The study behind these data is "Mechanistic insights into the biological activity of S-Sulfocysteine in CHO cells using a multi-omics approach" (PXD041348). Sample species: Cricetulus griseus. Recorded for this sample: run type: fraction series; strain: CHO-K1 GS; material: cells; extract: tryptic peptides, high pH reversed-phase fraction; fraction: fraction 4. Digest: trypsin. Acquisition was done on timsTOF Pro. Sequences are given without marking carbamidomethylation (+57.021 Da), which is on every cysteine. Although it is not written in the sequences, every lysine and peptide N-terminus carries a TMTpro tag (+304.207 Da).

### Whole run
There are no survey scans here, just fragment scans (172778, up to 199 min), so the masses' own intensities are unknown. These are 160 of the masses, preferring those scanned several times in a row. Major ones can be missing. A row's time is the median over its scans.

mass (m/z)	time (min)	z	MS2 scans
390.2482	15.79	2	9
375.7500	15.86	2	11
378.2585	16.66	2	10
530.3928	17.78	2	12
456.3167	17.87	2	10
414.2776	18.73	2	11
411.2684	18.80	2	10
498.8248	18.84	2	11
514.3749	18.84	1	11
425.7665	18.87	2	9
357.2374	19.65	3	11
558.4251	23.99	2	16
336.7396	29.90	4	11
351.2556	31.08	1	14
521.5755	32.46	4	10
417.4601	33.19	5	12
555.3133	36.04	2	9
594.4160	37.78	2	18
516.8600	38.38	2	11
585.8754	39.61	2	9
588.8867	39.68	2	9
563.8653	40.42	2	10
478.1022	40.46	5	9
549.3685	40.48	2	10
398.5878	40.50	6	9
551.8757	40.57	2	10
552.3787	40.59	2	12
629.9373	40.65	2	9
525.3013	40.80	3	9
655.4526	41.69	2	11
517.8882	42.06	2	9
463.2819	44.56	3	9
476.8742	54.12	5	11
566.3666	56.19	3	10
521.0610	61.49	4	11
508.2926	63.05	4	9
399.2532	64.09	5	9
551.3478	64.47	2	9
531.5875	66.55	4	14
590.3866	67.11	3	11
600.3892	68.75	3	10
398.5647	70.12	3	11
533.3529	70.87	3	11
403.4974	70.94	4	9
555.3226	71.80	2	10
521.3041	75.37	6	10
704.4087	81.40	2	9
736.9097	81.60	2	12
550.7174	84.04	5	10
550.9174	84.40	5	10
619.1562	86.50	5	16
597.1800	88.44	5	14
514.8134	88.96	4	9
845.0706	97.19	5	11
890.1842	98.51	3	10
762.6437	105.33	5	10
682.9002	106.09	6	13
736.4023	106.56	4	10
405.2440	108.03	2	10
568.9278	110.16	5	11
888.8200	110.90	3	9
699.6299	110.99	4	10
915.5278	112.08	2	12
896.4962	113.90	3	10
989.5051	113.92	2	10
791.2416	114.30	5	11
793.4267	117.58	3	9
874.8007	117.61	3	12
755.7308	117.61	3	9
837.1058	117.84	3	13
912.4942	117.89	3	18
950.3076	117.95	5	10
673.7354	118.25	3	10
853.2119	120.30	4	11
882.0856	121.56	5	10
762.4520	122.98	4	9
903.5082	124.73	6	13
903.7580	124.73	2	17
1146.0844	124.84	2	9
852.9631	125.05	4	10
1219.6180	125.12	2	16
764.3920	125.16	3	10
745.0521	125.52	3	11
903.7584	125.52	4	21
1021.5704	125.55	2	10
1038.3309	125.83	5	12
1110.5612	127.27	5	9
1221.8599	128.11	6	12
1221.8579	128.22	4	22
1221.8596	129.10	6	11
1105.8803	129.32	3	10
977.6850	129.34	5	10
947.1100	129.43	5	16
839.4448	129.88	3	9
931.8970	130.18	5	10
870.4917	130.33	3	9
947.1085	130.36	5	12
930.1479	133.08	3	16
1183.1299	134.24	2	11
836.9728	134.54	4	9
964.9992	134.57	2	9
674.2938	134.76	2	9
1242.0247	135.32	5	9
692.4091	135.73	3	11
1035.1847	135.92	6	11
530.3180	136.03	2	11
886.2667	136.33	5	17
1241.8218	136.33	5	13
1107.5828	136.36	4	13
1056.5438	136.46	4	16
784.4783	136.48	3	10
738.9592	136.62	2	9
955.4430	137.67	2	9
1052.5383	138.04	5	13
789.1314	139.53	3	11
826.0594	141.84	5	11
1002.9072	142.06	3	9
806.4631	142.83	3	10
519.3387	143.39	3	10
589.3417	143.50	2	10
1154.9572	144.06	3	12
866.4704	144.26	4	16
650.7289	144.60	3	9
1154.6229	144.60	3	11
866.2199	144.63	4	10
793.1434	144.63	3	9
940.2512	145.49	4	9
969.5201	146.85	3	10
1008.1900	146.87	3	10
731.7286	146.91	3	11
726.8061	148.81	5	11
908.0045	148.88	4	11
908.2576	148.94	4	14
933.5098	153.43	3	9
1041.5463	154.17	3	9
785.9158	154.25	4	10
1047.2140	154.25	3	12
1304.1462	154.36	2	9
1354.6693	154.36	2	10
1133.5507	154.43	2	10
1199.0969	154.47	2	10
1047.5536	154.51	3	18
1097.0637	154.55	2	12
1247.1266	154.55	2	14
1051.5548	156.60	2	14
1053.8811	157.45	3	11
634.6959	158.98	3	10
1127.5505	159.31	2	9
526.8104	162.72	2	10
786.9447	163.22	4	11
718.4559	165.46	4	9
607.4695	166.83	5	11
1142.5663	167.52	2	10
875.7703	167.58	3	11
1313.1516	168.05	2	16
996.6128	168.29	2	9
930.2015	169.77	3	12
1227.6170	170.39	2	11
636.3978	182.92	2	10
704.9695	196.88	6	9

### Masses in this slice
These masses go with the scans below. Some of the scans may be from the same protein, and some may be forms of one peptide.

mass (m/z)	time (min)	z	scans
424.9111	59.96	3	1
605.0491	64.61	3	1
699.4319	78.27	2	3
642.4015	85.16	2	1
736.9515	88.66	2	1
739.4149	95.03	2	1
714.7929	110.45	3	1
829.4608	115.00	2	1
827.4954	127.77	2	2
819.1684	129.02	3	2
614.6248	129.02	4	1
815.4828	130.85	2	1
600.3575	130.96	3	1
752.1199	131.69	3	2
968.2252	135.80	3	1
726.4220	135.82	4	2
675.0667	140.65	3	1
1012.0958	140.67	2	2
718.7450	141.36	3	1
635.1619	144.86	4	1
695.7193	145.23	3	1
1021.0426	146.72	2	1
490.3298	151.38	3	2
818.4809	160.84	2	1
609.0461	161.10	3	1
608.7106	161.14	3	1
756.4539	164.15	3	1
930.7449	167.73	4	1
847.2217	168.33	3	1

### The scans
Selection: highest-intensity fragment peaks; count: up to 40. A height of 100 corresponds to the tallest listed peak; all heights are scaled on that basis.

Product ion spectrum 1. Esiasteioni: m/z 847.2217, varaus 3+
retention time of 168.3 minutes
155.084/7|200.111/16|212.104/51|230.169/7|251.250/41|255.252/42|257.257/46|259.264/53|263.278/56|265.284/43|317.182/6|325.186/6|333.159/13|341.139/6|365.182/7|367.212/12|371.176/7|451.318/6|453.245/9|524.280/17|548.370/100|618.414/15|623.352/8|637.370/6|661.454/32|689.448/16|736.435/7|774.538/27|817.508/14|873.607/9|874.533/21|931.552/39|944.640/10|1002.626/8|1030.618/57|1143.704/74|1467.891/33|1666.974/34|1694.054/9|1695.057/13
Ion assignments: y1 +K = 451.318 | y2 +P = 548.370 | y7(2+) = 689.448 | b3 +TVL = 618.414
Proposed sequence: TVLGVSSLVGVLQKPK picked at isotope +2 (40%)

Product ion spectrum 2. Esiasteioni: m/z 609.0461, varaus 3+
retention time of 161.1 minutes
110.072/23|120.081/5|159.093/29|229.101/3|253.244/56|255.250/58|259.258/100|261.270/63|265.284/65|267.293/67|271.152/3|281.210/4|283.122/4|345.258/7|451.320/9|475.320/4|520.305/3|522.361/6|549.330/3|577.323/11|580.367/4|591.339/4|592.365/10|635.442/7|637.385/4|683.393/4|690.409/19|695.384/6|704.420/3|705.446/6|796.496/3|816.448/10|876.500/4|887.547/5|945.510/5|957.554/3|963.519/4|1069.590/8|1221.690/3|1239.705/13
Ion assignments: y1 +K = 451.320 | y2 +A = 522.361 | y3 +I = 635.442 | b3 +NGT = 577.323 | b4 +L = 690.409 | b5 +W = 876.500 | b6 +S = 963.519 | b6-H2O = 945.510 | a3 = 549.330 | Imm-W = 159.093
Proposed sequence: NGTLWSLIIAK picked at isotope +1 (90%)

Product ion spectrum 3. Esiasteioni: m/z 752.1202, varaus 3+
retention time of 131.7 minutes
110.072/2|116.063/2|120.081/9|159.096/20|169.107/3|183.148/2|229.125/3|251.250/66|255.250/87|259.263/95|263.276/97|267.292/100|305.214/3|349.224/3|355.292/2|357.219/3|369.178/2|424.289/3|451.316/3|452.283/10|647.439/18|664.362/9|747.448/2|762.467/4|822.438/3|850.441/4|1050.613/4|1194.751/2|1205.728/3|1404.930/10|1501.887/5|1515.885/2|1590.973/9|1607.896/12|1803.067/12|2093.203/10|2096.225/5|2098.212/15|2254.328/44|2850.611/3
Ion assignments: y1 +K = 451.316 | y3 +PV = 647.439 | y4 +D = 762.467 | y8 = 1590.973 | y10 +PD = 1803.067 | b1 +F = 452.283 | b3 +PD = 664.362 | b4 +W = 850.441 | b8 = 1607.896 | a1 = 424.289 | prec = 2254.328 | Imm-F = 120.081 | tag ion = 305.214
Proposed sequence: FPDWPIKDPVK (99%)

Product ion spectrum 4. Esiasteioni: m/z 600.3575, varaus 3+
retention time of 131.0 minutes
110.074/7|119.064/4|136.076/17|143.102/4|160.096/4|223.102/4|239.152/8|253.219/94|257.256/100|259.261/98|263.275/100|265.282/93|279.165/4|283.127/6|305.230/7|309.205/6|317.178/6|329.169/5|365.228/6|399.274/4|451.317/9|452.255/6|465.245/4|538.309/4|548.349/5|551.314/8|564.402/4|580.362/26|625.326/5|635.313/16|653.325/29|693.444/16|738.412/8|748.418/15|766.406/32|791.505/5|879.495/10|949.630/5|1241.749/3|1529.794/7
Ion assignments: y1 +K = 451.317 | y2 +E = 580.362 | y3 +I = 693.444 | b1 +C = 465.245 | b3 +TS = 653.325 | b4 +L = 766.406 | b5 +L = 879.495 | b3-H2O = 635.313 | a3 = 625.326 | a4 = 738.412
Proposed sequence: CTSLLQVIEK (99%)

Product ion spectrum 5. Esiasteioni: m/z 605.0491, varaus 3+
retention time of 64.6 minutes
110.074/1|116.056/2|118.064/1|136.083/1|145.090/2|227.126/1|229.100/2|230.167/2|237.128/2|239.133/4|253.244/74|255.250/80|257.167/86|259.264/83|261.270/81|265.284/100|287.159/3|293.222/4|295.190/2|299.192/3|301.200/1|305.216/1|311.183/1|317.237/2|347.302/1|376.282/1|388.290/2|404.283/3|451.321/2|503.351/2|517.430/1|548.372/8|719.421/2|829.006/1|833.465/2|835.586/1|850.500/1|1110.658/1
Ion assignments: y1 +K = 451.321 | y2 +P = 548.372 | b1 +V = 404.283 | b2 +V = 503.351 | b4 +SE = 719.421 | b6 +GG = 833.465 | a1 = 376.282 | tag ion = 305.216
Proposed sequence: VVSEGGKPK (90%)

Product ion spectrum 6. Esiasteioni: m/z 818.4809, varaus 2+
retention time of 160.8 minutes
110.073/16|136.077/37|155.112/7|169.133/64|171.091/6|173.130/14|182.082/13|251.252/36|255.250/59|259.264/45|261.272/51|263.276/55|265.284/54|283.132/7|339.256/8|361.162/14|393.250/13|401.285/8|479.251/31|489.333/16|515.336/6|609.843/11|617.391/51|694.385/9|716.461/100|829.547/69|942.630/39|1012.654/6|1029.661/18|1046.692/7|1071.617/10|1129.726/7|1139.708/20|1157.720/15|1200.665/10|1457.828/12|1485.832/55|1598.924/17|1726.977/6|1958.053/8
Ion assignments: y1 +Y = 182.082 | y2 +T = 283.132 | y4 +PV = 479.251 | b2 +AL = 489.333 | b3 +Q = 617.391 | b4 +V = 716.461 | b5 +I = 829.547 | b6 +L = 942.630 | b7 +S = 1029.661 | b8 +Q = 1157.720 | b8-H2O = 1139.708 | a8 = 1129.726 | Imm-Y = 136.077
Proposed sequence: ALQVILSQPVTY (99%)

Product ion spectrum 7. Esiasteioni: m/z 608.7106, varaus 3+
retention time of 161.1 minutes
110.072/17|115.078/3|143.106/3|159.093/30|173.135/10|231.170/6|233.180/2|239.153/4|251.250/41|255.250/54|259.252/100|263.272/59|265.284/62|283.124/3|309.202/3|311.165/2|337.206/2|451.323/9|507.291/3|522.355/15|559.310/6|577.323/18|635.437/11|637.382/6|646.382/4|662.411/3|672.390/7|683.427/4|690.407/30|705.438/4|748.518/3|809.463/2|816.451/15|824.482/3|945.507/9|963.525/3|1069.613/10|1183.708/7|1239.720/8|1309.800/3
Ion assignments: y2 +AK = 522.355 | y3 +I = 635.437 | y4 +I = 748.518 | b3 +NGT = 577.323 | b4 +L = 690.407 | b6 +WS = 963.525 | b3-H2O = 559.310 | b4-H2O = 672.390 | b6-H2O = 945.507 | a4 = 662.411 | Imm-W = 159.093
Proposed sequence: NGTLWSLIIAK (99%)

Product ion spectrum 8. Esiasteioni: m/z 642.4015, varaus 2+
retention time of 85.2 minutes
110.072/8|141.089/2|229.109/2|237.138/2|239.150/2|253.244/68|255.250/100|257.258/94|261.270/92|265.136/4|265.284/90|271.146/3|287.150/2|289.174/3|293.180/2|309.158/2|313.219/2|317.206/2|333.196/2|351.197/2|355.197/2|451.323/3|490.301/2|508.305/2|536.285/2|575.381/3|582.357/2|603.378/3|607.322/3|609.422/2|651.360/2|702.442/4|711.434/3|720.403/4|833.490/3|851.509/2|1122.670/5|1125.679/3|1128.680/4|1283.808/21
Ion assignments: y1 +K = 451.323 | y2 +M = 582.357 | b3 +GAG = 490.301 | b4 +L = 603.378 | b5 +V = 702.442 | b6 +M = 833.490 | a4 = 575.381 | prec = 1283.808
Proposed sequence: GAGLVMK (90%)

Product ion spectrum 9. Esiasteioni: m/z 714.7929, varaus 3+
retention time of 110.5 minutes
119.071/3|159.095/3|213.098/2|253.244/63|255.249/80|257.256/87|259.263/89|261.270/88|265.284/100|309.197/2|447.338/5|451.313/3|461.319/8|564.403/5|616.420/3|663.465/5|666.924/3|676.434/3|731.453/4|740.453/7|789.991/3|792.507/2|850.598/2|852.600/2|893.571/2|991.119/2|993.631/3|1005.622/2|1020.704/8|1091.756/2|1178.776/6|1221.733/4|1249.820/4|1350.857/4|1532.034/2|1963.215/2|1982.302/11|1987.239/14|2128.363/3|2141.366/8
Ion assignments: y1 +K = 451.313 | y2 +L = 564.403 | y3 +V = 663.465 | y4 +E = 792.507 | y5 +T = 893.571 | y9 = 1221.733 | b2 +KL = 850.598 | b3(2+) +A = 461.319 | b4 +V = 1020.704 | b5 +A = 1091.756 | b6 +S = 1178.776 | b7 +A = 1249.820 | b8 +T = 1350.857 | b9(2+) +E = 740.453 | b10(2+) +V = 789.991 | b8-H2O(2+) = 666.924 | b9-H2O(2+) = 731.453
Proposed sequence: KLAVASATEVLK (90%)

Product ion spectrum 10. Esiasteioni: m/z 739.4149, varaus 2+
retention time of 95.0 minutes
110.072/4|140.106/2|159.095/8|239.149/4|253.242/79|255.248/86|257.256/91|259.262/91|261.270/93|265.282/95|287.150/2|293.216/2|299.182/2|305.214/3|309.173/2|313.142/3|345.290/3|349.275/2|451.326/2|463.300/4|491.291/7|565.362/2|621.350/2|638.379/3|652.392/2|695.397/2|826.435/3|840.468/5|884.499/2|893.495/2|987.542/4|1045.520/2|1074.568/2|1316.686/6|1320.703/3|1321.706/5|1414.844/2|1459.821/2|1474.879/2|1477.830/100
Ion assignments: y1 +K = 451.326 | y2 +N = 565.362 | y3 +S = 652.392 | y5 +TS = 840.468 | y6 +F = 987.542 | b1 +W = 491.291 | b4 +FTS = 826.435 | a1 = 463.300 | prec = 1477.830 | tag ion = 305.214
Proposed sequence: WFTSSNK (90%)

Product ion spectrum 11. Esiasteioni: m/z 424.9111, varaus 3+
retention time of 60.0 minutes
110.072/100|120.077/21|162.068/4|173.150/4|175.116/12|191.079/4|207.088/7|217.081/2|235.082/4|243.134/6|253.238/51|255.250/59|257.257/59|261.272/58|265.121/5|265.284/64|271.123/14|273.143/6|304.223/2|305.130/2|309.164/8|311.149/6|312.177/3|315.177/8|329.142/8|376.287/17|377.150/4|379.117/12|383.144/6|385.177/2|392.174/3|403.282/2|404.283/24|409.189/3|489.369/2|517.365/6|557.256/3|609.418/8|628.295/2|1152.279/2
Ion assignments: y1 +R = 175.116 | y2 +H = 312.177 | y4 +MN = 557.256 | y5 +A = 628.295 | b1 +V = 404.283 | b2 +L = 517.365 | y3-NH3 = 409.189 | a1 = 376.287 | a2 = 489.369 | Imm-H = 110.072
Proposed sequence: VLQAMNHR (99%)

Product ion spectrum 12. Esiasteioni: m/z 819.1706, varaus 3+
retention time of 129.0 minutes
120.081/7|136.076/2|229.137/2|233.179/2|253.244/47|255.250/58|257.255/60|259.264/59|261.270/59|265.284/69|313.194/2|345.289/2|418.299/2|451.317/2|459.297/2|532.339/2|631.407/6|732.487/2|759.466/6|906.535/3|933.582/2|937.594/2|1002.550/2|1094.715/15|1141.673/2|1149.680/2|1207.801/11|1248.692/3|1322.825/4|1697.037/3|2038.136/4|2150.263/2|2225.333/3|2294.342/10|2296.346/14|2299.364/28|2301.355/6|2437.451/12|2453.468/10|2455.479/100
Ion assignments: y1 +K = 451.317 | y4 +PNK = 1094.715 | y5 +L = 1207.801 | y6 +D = 1322.825 | y9 +FNI = 1697.037 | b1 +L = 418.299 | b3 +GG = 532.339 | b4 +V = 631.407 | b5 +Q = 759.466 | b6 +F = 906.535 | b9 +NID = 1248.692 | prec = 2455.479 | Imm-F = 120.081
Proposed sequence: LGGVQFNIDLPNKK (90%)

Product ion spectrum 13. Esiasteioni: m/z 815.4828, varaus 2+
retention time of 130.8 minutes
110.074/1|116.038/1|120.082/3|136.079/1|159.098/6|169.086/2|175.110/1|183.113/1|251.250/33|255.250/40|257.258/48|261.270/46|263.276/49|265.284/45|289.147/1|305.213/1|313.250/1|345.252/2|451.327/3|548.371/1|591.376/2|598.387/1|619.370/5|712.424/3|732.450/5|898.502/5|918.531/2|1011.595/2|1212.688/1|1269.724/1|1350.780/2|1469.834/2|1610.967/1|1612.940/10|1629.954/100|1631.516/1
Ion assignments: y1 +K = 451.327 | y2 +F = 598.387 | y3 +N = 712.424 | y4 +W = 898.502 | y5 +I = 1011.595 | b3 +SNL = 619.370 | b4 +I = 732.450 | b5 +W = 918.531 | a3 = 591.376 | prec = 1629.954 | Imm-F = 120.082 | tag ion = 305.213
Proposed sequence: SNLIWNFK (90%)

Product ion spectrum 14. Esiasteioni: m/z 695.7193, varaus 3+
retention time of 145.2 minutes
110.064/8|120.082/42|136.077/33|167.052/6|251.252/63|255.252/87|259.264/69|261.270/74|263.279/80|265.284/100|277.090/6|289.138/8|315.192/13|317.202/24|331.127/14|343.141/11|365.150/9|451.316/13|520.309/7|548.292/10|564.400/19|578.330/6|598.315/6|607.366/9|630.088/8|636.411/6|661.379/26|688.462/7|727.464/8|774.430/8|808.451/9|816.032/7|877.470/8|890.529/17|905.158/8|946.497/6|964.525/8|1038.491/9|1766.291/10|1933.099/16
Ion assignments: y1 +K = 451.316 | y2 +L = 564.400 | y3 +Y = 727.464 | y4 +Y = 890.529 | b2 +NE = 548.292 | b3 +L = 661.379 | b4 +F = 808.451 | a2 = 520.309 | Imm-F = 120.082 | Imm-Y = 136.077
Proposed sequence: NELFCNIYYLK (95%)

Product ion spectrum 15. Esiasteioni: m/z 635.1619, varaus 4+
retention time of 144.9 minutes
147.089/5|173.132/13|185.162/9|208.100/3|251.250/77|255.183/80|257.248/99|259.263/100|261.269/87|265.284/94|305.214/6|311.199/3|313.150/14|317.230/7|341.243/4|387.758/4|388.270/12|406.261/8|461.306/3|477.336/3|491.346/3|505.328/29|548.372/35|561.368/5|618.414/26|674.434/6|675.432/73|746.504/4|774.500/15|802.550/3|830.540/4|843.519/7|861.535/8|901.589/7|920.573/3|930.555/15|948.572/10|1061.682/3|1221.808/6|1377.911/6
Ion assignments: y2 +PK = 548.372 | y5 +LQK = 1221.808 | y7 +GV = 1377.911 | b1 +T = 406.261 | b2 +V = 505.328 | b3 +L = 618.414 | b4 +G = 675.432 | b5 +V = 774.500 | b6 +S = 861.535 | b7 +S = 948.572 | y10-NH3(2+) = 830.540 | b6-H2O = 843.519 | b7-H2O = 930.555 | a2 = 477.336 | a5 = 746.504 | a7 = 920.573 | tag ion = 305.214
Proposed sequence: TVLGVSSLVGVLQKPK (99%)

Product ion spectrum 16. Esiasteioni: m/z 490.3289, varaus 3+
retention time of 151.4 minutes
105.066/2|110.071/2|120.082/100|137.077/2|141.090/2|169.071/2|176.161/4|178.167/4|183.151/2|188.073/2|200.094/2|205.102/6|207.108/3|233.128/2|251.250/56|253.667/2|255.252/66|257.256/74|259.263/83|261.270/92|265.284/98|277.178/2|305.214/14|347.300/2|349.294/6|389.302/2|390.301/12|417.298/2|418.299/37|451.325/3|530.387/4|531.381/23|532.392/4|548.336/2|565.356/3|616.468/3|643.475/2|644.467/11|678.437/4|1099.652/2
Ion assignments: y1 +K = 451.325 | y2 +N = 565.356 | y3 +L = 678.437 | b1 +L = 418.299 | b2 +I = 531.381 | b3 +L = 644.467 | y2-NH3 = 548.336 | a1 = 390.301 | a3 = 616.468 | Imm-F = 120.082 | tag ion = 305.214
Proposed sequence: LILFLNK (45%); else IILFLNK (25%)

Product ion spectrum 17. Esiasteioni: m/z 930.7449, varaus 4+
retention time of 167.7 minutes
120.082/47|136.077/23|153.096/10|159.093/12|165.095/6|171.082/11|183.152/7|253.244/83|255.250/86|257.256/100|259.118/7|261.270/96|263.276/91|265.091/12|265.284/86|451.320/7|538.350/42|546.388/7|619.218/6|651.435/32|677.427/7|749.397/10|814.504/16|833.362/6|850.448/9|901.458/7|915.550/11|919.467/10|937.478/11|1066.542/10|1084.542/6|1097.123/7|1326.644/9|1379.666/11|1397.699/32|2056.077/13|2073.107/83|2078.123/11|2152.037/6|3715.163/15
Ion assignments: y1 +K = 451.320 | y2 +S = 538.350 | y3 +I = 651.435 | y4 +Y = 814.504 | y5 +T = 915.550 | b4 = 749.397 | b5 +T = 850.448 | b6 +S = 937.478 | b7 +F = 1084.542 | b9 +QN = 1326.644 | b10 +A = 1397.699 | b6-H2O = 919.467 | b7-H2O = 1066.542 | b10-H2O = 1379.666 | b13-H2O = 2056.077 | int PMCET = 619.218 | Imm-F = 120.082 | Imm-Y = 136.077
Proposed sequence: DLSETSFQNAMLKPMCETLTYISK (90%)

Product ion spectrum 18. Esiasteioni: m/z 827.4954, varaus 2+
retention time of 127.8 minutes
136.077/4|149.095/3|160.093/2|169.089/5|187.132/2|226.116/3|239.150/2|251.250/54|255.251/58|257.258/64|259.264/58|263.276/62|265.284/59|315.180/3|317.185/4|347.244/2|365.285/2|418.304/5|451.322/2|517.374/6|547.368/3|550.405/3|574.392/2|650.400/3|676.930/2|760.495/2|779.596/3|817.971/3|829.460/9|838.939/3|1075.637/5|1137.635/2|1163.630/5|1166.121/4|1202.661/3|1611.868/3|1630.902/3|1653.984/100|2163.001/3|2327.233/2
Ion assignments: y1 +K = 451.322 | y7 = 1137.635 | b1 +L = 418.304 | b2 +V = 517.374 | b3 +G = 574.392
Proposed sequence: LVGWLNESK (25%)

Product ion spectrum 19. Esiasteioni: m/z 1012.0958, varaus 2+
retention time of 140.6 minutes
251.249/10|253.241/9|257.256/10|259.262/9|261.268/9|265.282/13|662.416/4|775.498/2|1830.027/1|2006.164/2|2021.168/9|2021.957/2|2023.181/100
Ion assignments: y3 +PNK = 662.416 | y4 +L = 775.498 | prec = 2023.181
Proposed sequence: LGGVQFNIDLPNK (60%)

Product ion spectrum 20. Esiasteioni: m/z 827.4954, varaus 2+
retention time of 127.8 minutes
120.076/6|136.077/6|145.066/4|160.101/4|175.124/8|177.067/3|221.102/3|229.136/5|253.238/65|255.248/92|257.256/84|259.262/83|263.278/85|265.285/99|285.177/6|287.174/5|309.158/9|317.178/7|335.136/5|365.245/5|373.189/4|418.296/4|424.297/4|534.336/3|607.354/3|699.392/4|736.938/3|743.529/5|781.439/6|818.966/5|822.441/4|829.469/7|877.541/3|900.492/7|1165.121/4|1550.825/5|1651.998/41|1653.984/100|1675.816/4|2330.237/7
Ion assignments: no assignments
Proposed sequence: unidentified

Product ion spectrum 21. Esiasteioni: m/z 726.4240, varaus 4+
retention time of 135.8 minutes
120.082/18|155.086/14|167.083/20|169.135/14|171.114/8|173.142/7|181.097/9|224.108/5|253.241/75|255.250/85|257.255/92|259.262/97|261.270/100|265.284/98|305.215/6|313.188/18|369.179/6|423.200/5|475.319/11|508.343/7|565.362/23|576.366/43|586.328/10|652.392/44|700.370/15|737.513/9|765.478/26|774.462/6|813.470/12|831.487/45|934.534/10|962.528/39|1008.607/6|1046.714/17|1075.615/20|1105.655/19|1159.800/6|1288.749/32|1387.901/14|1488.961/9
Ion assignments: y5 = 586.328 | y6 +N = 700.370 | b1 +K = 737.513 | b4 +PVI = 1046.714 | b5 +L = 1159.800 | b7 +EV = 1387.901 | b8 +T = 1488.961 | Imm-F = 120.082 | tag ion = 305.215
Proposed sequence: KPVILEVTPGGFDQINPVTNR (90%)

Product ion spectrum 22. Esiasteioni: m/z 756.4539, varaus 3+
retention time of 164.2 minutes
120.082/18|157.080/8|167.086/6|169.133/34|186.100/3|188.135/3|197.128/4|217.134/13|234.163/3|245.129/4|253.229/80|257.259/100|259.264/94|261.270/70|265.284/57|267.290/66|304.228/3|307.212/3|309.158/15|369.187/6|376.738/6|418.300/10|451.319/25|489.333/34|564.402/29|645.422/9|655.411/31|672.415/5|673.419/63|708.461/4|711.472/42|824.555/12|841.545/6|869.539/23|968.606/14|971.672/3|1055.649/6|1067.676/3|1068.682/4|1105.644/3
Ion assignments: y1 +K = 451.319 | y2 +I = 564.402 | y3 +F = 711.472 | y4 +L = 824.555 | y6 +PF = 1068.682 | b1 +I = 418.300 | b2 +A = 489.333 | b4 +PS = 673.419 | b6 +PV = 869.539 | b7 +V = 968.606 | b8 +S = 1055.649 | b4-H2O = 655.411 | a4 = 645.422 | a6 = 841.545 | Imm-F = 120.082
Proposed sequence: IAPSPVVSSGPFLFIK (90%)

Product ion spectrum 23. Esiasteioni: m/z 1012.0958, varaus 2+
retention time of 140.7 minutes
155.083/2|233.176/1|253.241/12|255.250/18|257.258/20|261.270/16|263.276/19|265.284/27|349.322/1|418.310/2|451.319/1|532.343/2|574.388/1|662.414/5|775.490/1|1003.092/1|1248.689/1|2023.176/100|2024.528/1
Compared with scan 12, this peptide measures about 432.31 Da lighter. The peaks in common include that scan's b3, b9 and y1. Moved by the same mass: scan 12's y4 to 662.414 (y3 here).
Ion assignments: y1 +K = 451.319 | y3 +PN = 662.414 | b3 +LGG = 532.343 | b9 = 1248.689 | prec-H2O(2+) = 1003.092 | prec = 2023.176
Proposed sequence: LGGVQFNIDLPNK (90%)

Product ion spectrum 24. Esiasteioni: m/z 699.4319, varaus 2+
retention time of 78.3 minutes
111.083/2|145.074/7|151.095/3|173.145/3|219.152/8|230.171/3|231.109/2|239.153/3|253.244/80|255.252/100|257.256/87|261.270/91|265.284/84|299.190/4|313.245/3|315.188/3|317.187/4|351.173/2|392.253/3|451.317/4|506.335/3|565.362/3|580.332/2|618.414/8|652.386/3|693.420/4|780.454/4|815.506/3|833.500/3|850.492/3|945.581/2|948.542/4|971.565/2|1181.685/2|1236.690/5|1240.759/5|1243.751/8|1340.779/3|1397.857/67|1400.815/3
Ion assignments: y1 +K = 451.317 | y2 +N = 565.362 | y3 +Q = 693.420 | y4 +S = 780.454 | b3 +SLL = 618.414 | b5 +SQ = 833.500 | prec = 1397.857
Proposed sequence: SLLSQNK (80%)

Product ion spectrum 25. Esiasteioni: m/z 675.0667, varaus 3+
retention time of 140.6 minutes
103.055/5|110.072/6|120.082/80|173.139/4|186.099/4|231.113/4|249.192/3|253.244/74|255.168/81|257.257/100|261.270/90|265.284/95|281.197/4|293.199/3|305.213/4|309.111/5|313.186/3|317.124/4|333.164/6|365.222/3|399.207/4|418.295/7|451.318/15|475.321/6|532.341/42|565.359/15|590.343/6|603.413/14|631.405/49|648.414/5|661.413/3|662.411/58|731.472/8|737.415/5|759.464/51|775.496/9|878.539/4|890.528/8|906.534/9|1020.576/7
The same neutral mass as scan 23, at another charge and at about the same time. Recurring here: that scan's b3, y1 and y3.
Ion assignments: y1 +K = 451.318 | y2 +N = 565.359 | y3 +P = 662.411 | y4 +L = 775.496 | y5 +D = 890.528 | b1 +L = 418.295 | b2 +G = 475.321 | b3 +G = 532.341 | b4 +V = 631.405 | b5 +Q = 759.464 | b6 +F = 906.534 | b7 +N = 1020.576 | y10-H2O(2+) = 737.415 | a4 = 603.413 | a5 = 731.472 | a6 = 878.539 | Imm-F = 120.082 | tag ion = 305.213
Proposed sequence: LGGVQFNIDLPNK (99%)

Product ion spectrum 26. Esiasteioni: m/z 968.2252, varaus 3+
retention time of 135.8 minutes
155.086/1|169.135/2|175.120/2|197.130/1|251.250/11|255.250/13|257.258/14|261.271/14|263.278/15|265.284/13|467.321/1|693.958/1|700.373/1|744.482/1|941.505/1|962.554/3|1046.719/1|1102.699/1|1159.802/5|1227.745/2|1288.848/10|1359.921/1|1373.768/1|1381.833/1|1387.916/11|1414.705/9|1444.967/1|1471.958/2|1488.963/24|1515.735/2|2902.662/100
The same neutral mass as scan 21, in a different charge state and at about the same time. Recurring here: that scan's b4, b5, b7, b8 and y6.
Ion assignments: y1 +R = 175.120 | y6 = 700.373 | y13 = 1414.705 | b3(2+) +KPV = 467.321 | b4 +I = 1046.719 | b5 +L = 1159.802 | b6 +E = 1288.848 | b7 +V = 1387.916 | b8 +T = 1488.963 | a7 = 1359.921 | prec-NH3(3+) = 962.554 | prec = 2902.662
Proposed sequence: KPVILEVTPGGFDQINPVTNR (90%)

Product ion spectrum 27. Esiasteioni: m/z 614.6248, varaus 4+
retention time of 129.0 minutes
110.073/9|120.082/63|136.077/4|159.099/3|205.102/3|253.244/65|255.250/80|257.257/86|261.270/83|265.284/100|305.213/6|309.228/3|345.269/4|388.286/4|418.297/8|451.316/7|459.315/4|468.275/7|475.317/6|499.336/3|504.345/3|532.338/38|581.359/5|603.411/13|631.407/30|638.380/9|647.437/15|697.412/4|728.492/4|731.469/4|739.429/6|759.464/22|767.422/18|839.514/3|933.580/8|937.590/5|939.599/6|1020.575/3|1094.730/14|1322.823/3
The same neutral mass as scan 12, at another charge and at about the same time. Shared peaks include scan 12's b1, b3, b4, b5, y1 and y6.
Ion assignments: y1 +K = 451.316 | y3(2+) +NK = 499.336 | y6 +DLP = 1322.823 | b1 +L = 418.297 | b2 +G = 475.317 | b3 +G = 532.338 | b4 +V = 631.407 | b5 +Q = 759.464 | b7 +FN = 1020.575 | a3 = 504.345 | a4 = 603.411 | a5 = 731.469 | Imm-F = 120.082 | tag ion = 305.213
Proposed sequence: LGGVQFNIDLPNKK (99%)

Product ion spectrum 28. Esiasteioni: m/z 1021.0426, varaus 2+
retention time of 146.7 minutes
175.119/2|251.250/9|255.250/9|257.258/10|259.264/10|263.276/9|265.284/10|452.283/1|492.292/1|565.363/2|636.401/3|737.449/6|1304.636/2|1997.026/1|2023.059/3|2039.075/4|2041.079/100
Ion assignments: y1 +R = 175.119 | y4 +AVF = 492.292 | y12 = 1304.636 | b1 +F = 452.283 | b2 +L = 565.363 | b3 +A = 636.401 | b4 +T = 737.449 | prec = 2041.079
Proposed sequence: FLATPPNGNFADAVFR (90%)

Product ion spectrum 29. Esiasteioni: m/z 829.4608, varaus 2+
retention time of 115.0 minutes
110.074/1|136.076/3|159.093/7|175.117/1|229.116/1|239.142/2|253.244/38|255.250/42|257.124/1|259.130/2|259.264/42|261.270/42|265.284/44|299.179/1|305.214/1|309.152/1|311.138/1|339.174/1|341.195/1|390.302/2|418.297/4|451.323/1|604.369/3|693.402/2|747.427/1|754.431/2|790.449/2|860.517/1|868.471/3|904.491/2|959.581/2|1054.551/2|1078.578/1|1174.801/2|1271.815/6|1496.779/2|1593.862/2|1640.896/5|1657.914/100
Ion assignments: y1 +K = 451.323 | y4 +SSE = 754.431 | y5 +N = 868.471 | y6 +W = 1054.551 | b1 +L = 418.297 | b2 +W = 604.369 | b3 +W = 790.449 | b4 +N = 904.491 | b6 +SS = 1078.578 | a1 = 390.302 | prec = 1657.914 | Imm-W = 159.093 | tag ion = 305.214
Proposed sequence: LWWNSSEK (90%)

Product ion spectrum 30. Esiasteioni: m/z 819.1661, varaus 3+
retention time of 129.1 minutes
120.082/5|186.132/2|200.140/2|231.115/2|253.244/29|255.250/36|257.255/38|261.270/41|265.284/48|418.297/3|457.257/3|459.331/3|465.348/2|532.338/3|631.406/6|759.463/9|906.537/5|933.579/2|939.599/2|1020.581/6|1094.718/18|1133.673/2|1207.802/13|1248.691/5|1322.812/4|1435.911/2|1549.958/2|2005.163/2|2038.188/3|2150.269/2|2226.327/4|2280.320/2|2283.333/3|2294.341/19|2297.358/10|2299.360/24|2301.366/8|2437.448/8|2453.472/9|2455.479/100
The same neutral mass as scan 27, in a different charge state and at about the same time. Shared peaks include scan 27's b1, b3, b4, b5, b7 and y6.
Ion assignments: y4 = 1094.718 | y5 +L = 1207.802 | y6 +D = 1322.812 | y7 +I = 1435.911 | y8 +N = 1549.958 | y13 = 2038.188 | b1 +L = 418.297 | b3 +GG = 532.338 | b4 +V = 631.406 | b5 +Q = 759.463 | b6 +F = 906.537 | b7 +N = 1020.581 | b8 +I = 1133.673 | b9 +D = 1248.691 | b13 = 2005.163 | prec = 2455.479 | Imm-F = 120.082
Proposed sequence: LGGVQFNIDLPNKK (99%)

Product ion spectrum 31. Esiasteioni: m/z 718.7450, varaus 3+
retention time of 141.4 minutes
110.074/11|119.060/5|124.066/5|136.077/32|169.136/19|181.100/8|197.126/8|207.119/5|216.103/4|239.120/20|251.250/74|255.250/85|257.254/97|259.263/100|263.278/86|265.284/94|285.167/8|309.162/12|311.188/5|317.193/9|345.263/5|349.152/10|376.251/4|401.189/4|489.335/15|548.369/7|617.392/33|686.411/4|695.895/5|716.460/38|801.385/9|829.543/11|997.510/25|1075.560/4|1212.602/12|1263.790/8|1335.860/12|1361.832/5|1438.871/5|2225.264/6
Relative to scan 6, the neutral mass is about 518.27 Da heavier. Recurring here: scan 6's b2, b3, b4 and b5. Moved by the same mass: scan 6's y2 to 801.385 (y6 here), y4 to 997.510 (y8 here).
Ion assignments: y6 = 801.385 | y8 +PV = 997.510 | y10 +SQ = 1212.602 | b1 +A = 376.251 | b2 +L = 489.335 | b3 +Q = 617.392 | b4 +V = 716.460 | b5 +I = 829.543 | Imm-Y = 136.077
Proposed sequence: ALQVILSQPVTYQAYR (99%)

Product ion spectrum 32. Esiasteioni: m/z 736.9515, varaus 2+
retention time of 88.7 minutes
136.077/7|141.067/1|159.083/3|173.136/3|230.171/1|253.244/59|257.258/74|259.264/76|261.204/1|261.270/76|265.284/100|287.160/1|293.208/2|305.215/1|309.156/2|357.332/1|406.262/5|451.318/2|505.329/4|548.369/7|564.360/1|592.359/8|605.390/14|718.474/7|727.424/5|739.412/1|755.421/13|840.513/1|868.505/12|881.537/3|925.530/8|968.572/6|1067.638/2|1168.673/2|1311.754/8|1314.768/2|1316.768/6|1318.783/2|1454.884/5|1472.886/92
Ion assignments: y1 +K = 451.318 | y2 +P = 548.369 | y3 +G = 605.390 | y4 +L = 718.474 | y5 +Y = 881.537 | y6 +S = 968.572 | y7 +V = 1067.638 | b1 +T = 406.262 | b2 +V = 505.329 | b3 +S = 592.359 | b4 +Y = 755.421 | b5 +L = 868.505 | b6 +G = 925.530 | a3 = 564.360 | a4 = 727.424 | a5 = 840.513 | prec = 1472.886 | Imm-Y = 136.077 | tag ion = 305.215
Proposed sequence: TVSYLGPK (99%)

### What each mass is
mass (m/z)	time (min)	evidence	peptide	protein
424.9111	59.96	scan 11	VLQAMNHR	Dnajc13
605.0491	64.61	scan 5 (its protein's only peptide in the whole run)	VVSEGGKPK	Hspa2 (rests on one peptide)
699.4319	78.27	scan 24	SLLSQNK (uncertain)	Ltn1, if the peptide is right
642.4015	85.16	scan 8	GAGLVMK	Dnajc13
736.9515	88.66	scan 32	TVSYLGPK	Atox1
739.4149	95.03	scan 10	WFTSSNK	Ltn1
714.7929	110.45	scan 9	KLAVASATEVLK	Dnajc13
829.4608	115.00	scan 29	LWWNSSEK	Ltn1
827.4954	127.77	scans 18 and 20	LVGWLNESK (only a guess)	Ltn1, if the peptide is right
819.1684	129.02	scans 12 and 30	LGGVQFNIDLPNKK	Atox1
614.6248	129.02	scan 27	LGGVQFNIDLPNKK	Atox1
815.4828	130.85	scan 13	SNLIWNFK	Dnajc13
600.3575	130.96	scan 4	CTSLLQVIEK	Ltn1
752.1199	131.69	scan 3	FPDWPIKDPVK	Dnajc13
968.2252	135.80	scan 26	KPVILEVTPGGFDQINPVTNR	Dnajc13
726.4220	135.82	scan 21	KPVILEVTPGGFDQINPVTNR	Dnajc13
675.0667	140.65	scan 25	LGGVQFNIDLPNK	Atox1
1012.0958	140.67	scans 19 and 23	LGGVQFNIDLPNK	Atox1
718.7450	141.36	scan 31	ALQVILSQPVTYQAYR	Bcl2l13
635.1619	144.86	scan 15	TVLGVSSLVGVLQKPK	Ltn1
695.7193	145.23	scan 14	NELFCNIYYLK	Dnajc13
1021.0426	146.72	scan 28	FLATPPNGNFADAVFR	Dnajc13
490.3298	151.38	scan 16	LILFLNK (only a guess)	Dnajc13, if the peptide is right
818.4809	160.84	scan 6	ALQVILSQPVTY	Bcl2l13
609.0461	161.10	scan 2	NGTLWSLIIAK picked at isotope +1	Ltn1
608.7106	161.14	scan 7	NGTLWSLIIAK	Ltn1
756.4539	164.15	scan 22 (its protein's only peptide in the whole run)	IAPSPVVSSGPFLFIK	Nrp1 (rests on one peptide)
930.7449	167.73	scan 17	DLSETSFQNAMLKPMCETLTYISK	Ltn1
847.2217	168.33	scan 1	TVLGVSSLVGVLQKPK picked at isotope +2 (only a guess)	Ltn1, if the peptide is right

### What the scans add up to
- Scans 2, 4, 7, 10, 15, 17 and 29: 6 peptides of E3 ubiquitin-protein ligase listerin (Ltn1, A0A8C2MX58). These scans cover residues 542-557, 746-755, 1116-1126, 1364-1387, 1613-1620 and 1781-1787 of its 1798 residues. Scans 1, 18 and 24 may belong here too.
- Scans 3, 8, 9, 11, 13, 14, 21, 26 and 28: 8 peptides of DnaJ homolog subfamily C member 13 isoform X2 (Dnajc13, A0A9J7K856). These scans cover residues 144-164, 379-394, 598-604, 790-797, 1267-1277, 1285-1295, 1638-1649 and 2072-2079 of its 2261 residues. Scan 16 may belong here too.
- Scans 6 and 31: 2 peptides of Bcl-2-like protein 13 (Bcl2l13, G3HQ88). These scans cover residues 119-134 of its 433 residues.
- Scans 12, 23, 25, 27, 30 and 32: 3 peptides of Copper transport protein ATOX1 (Atox1, A0A9J7GE91). These scans cover residues 47-60 and 82-89 of its 89 residues. Scan 19 may belong here too.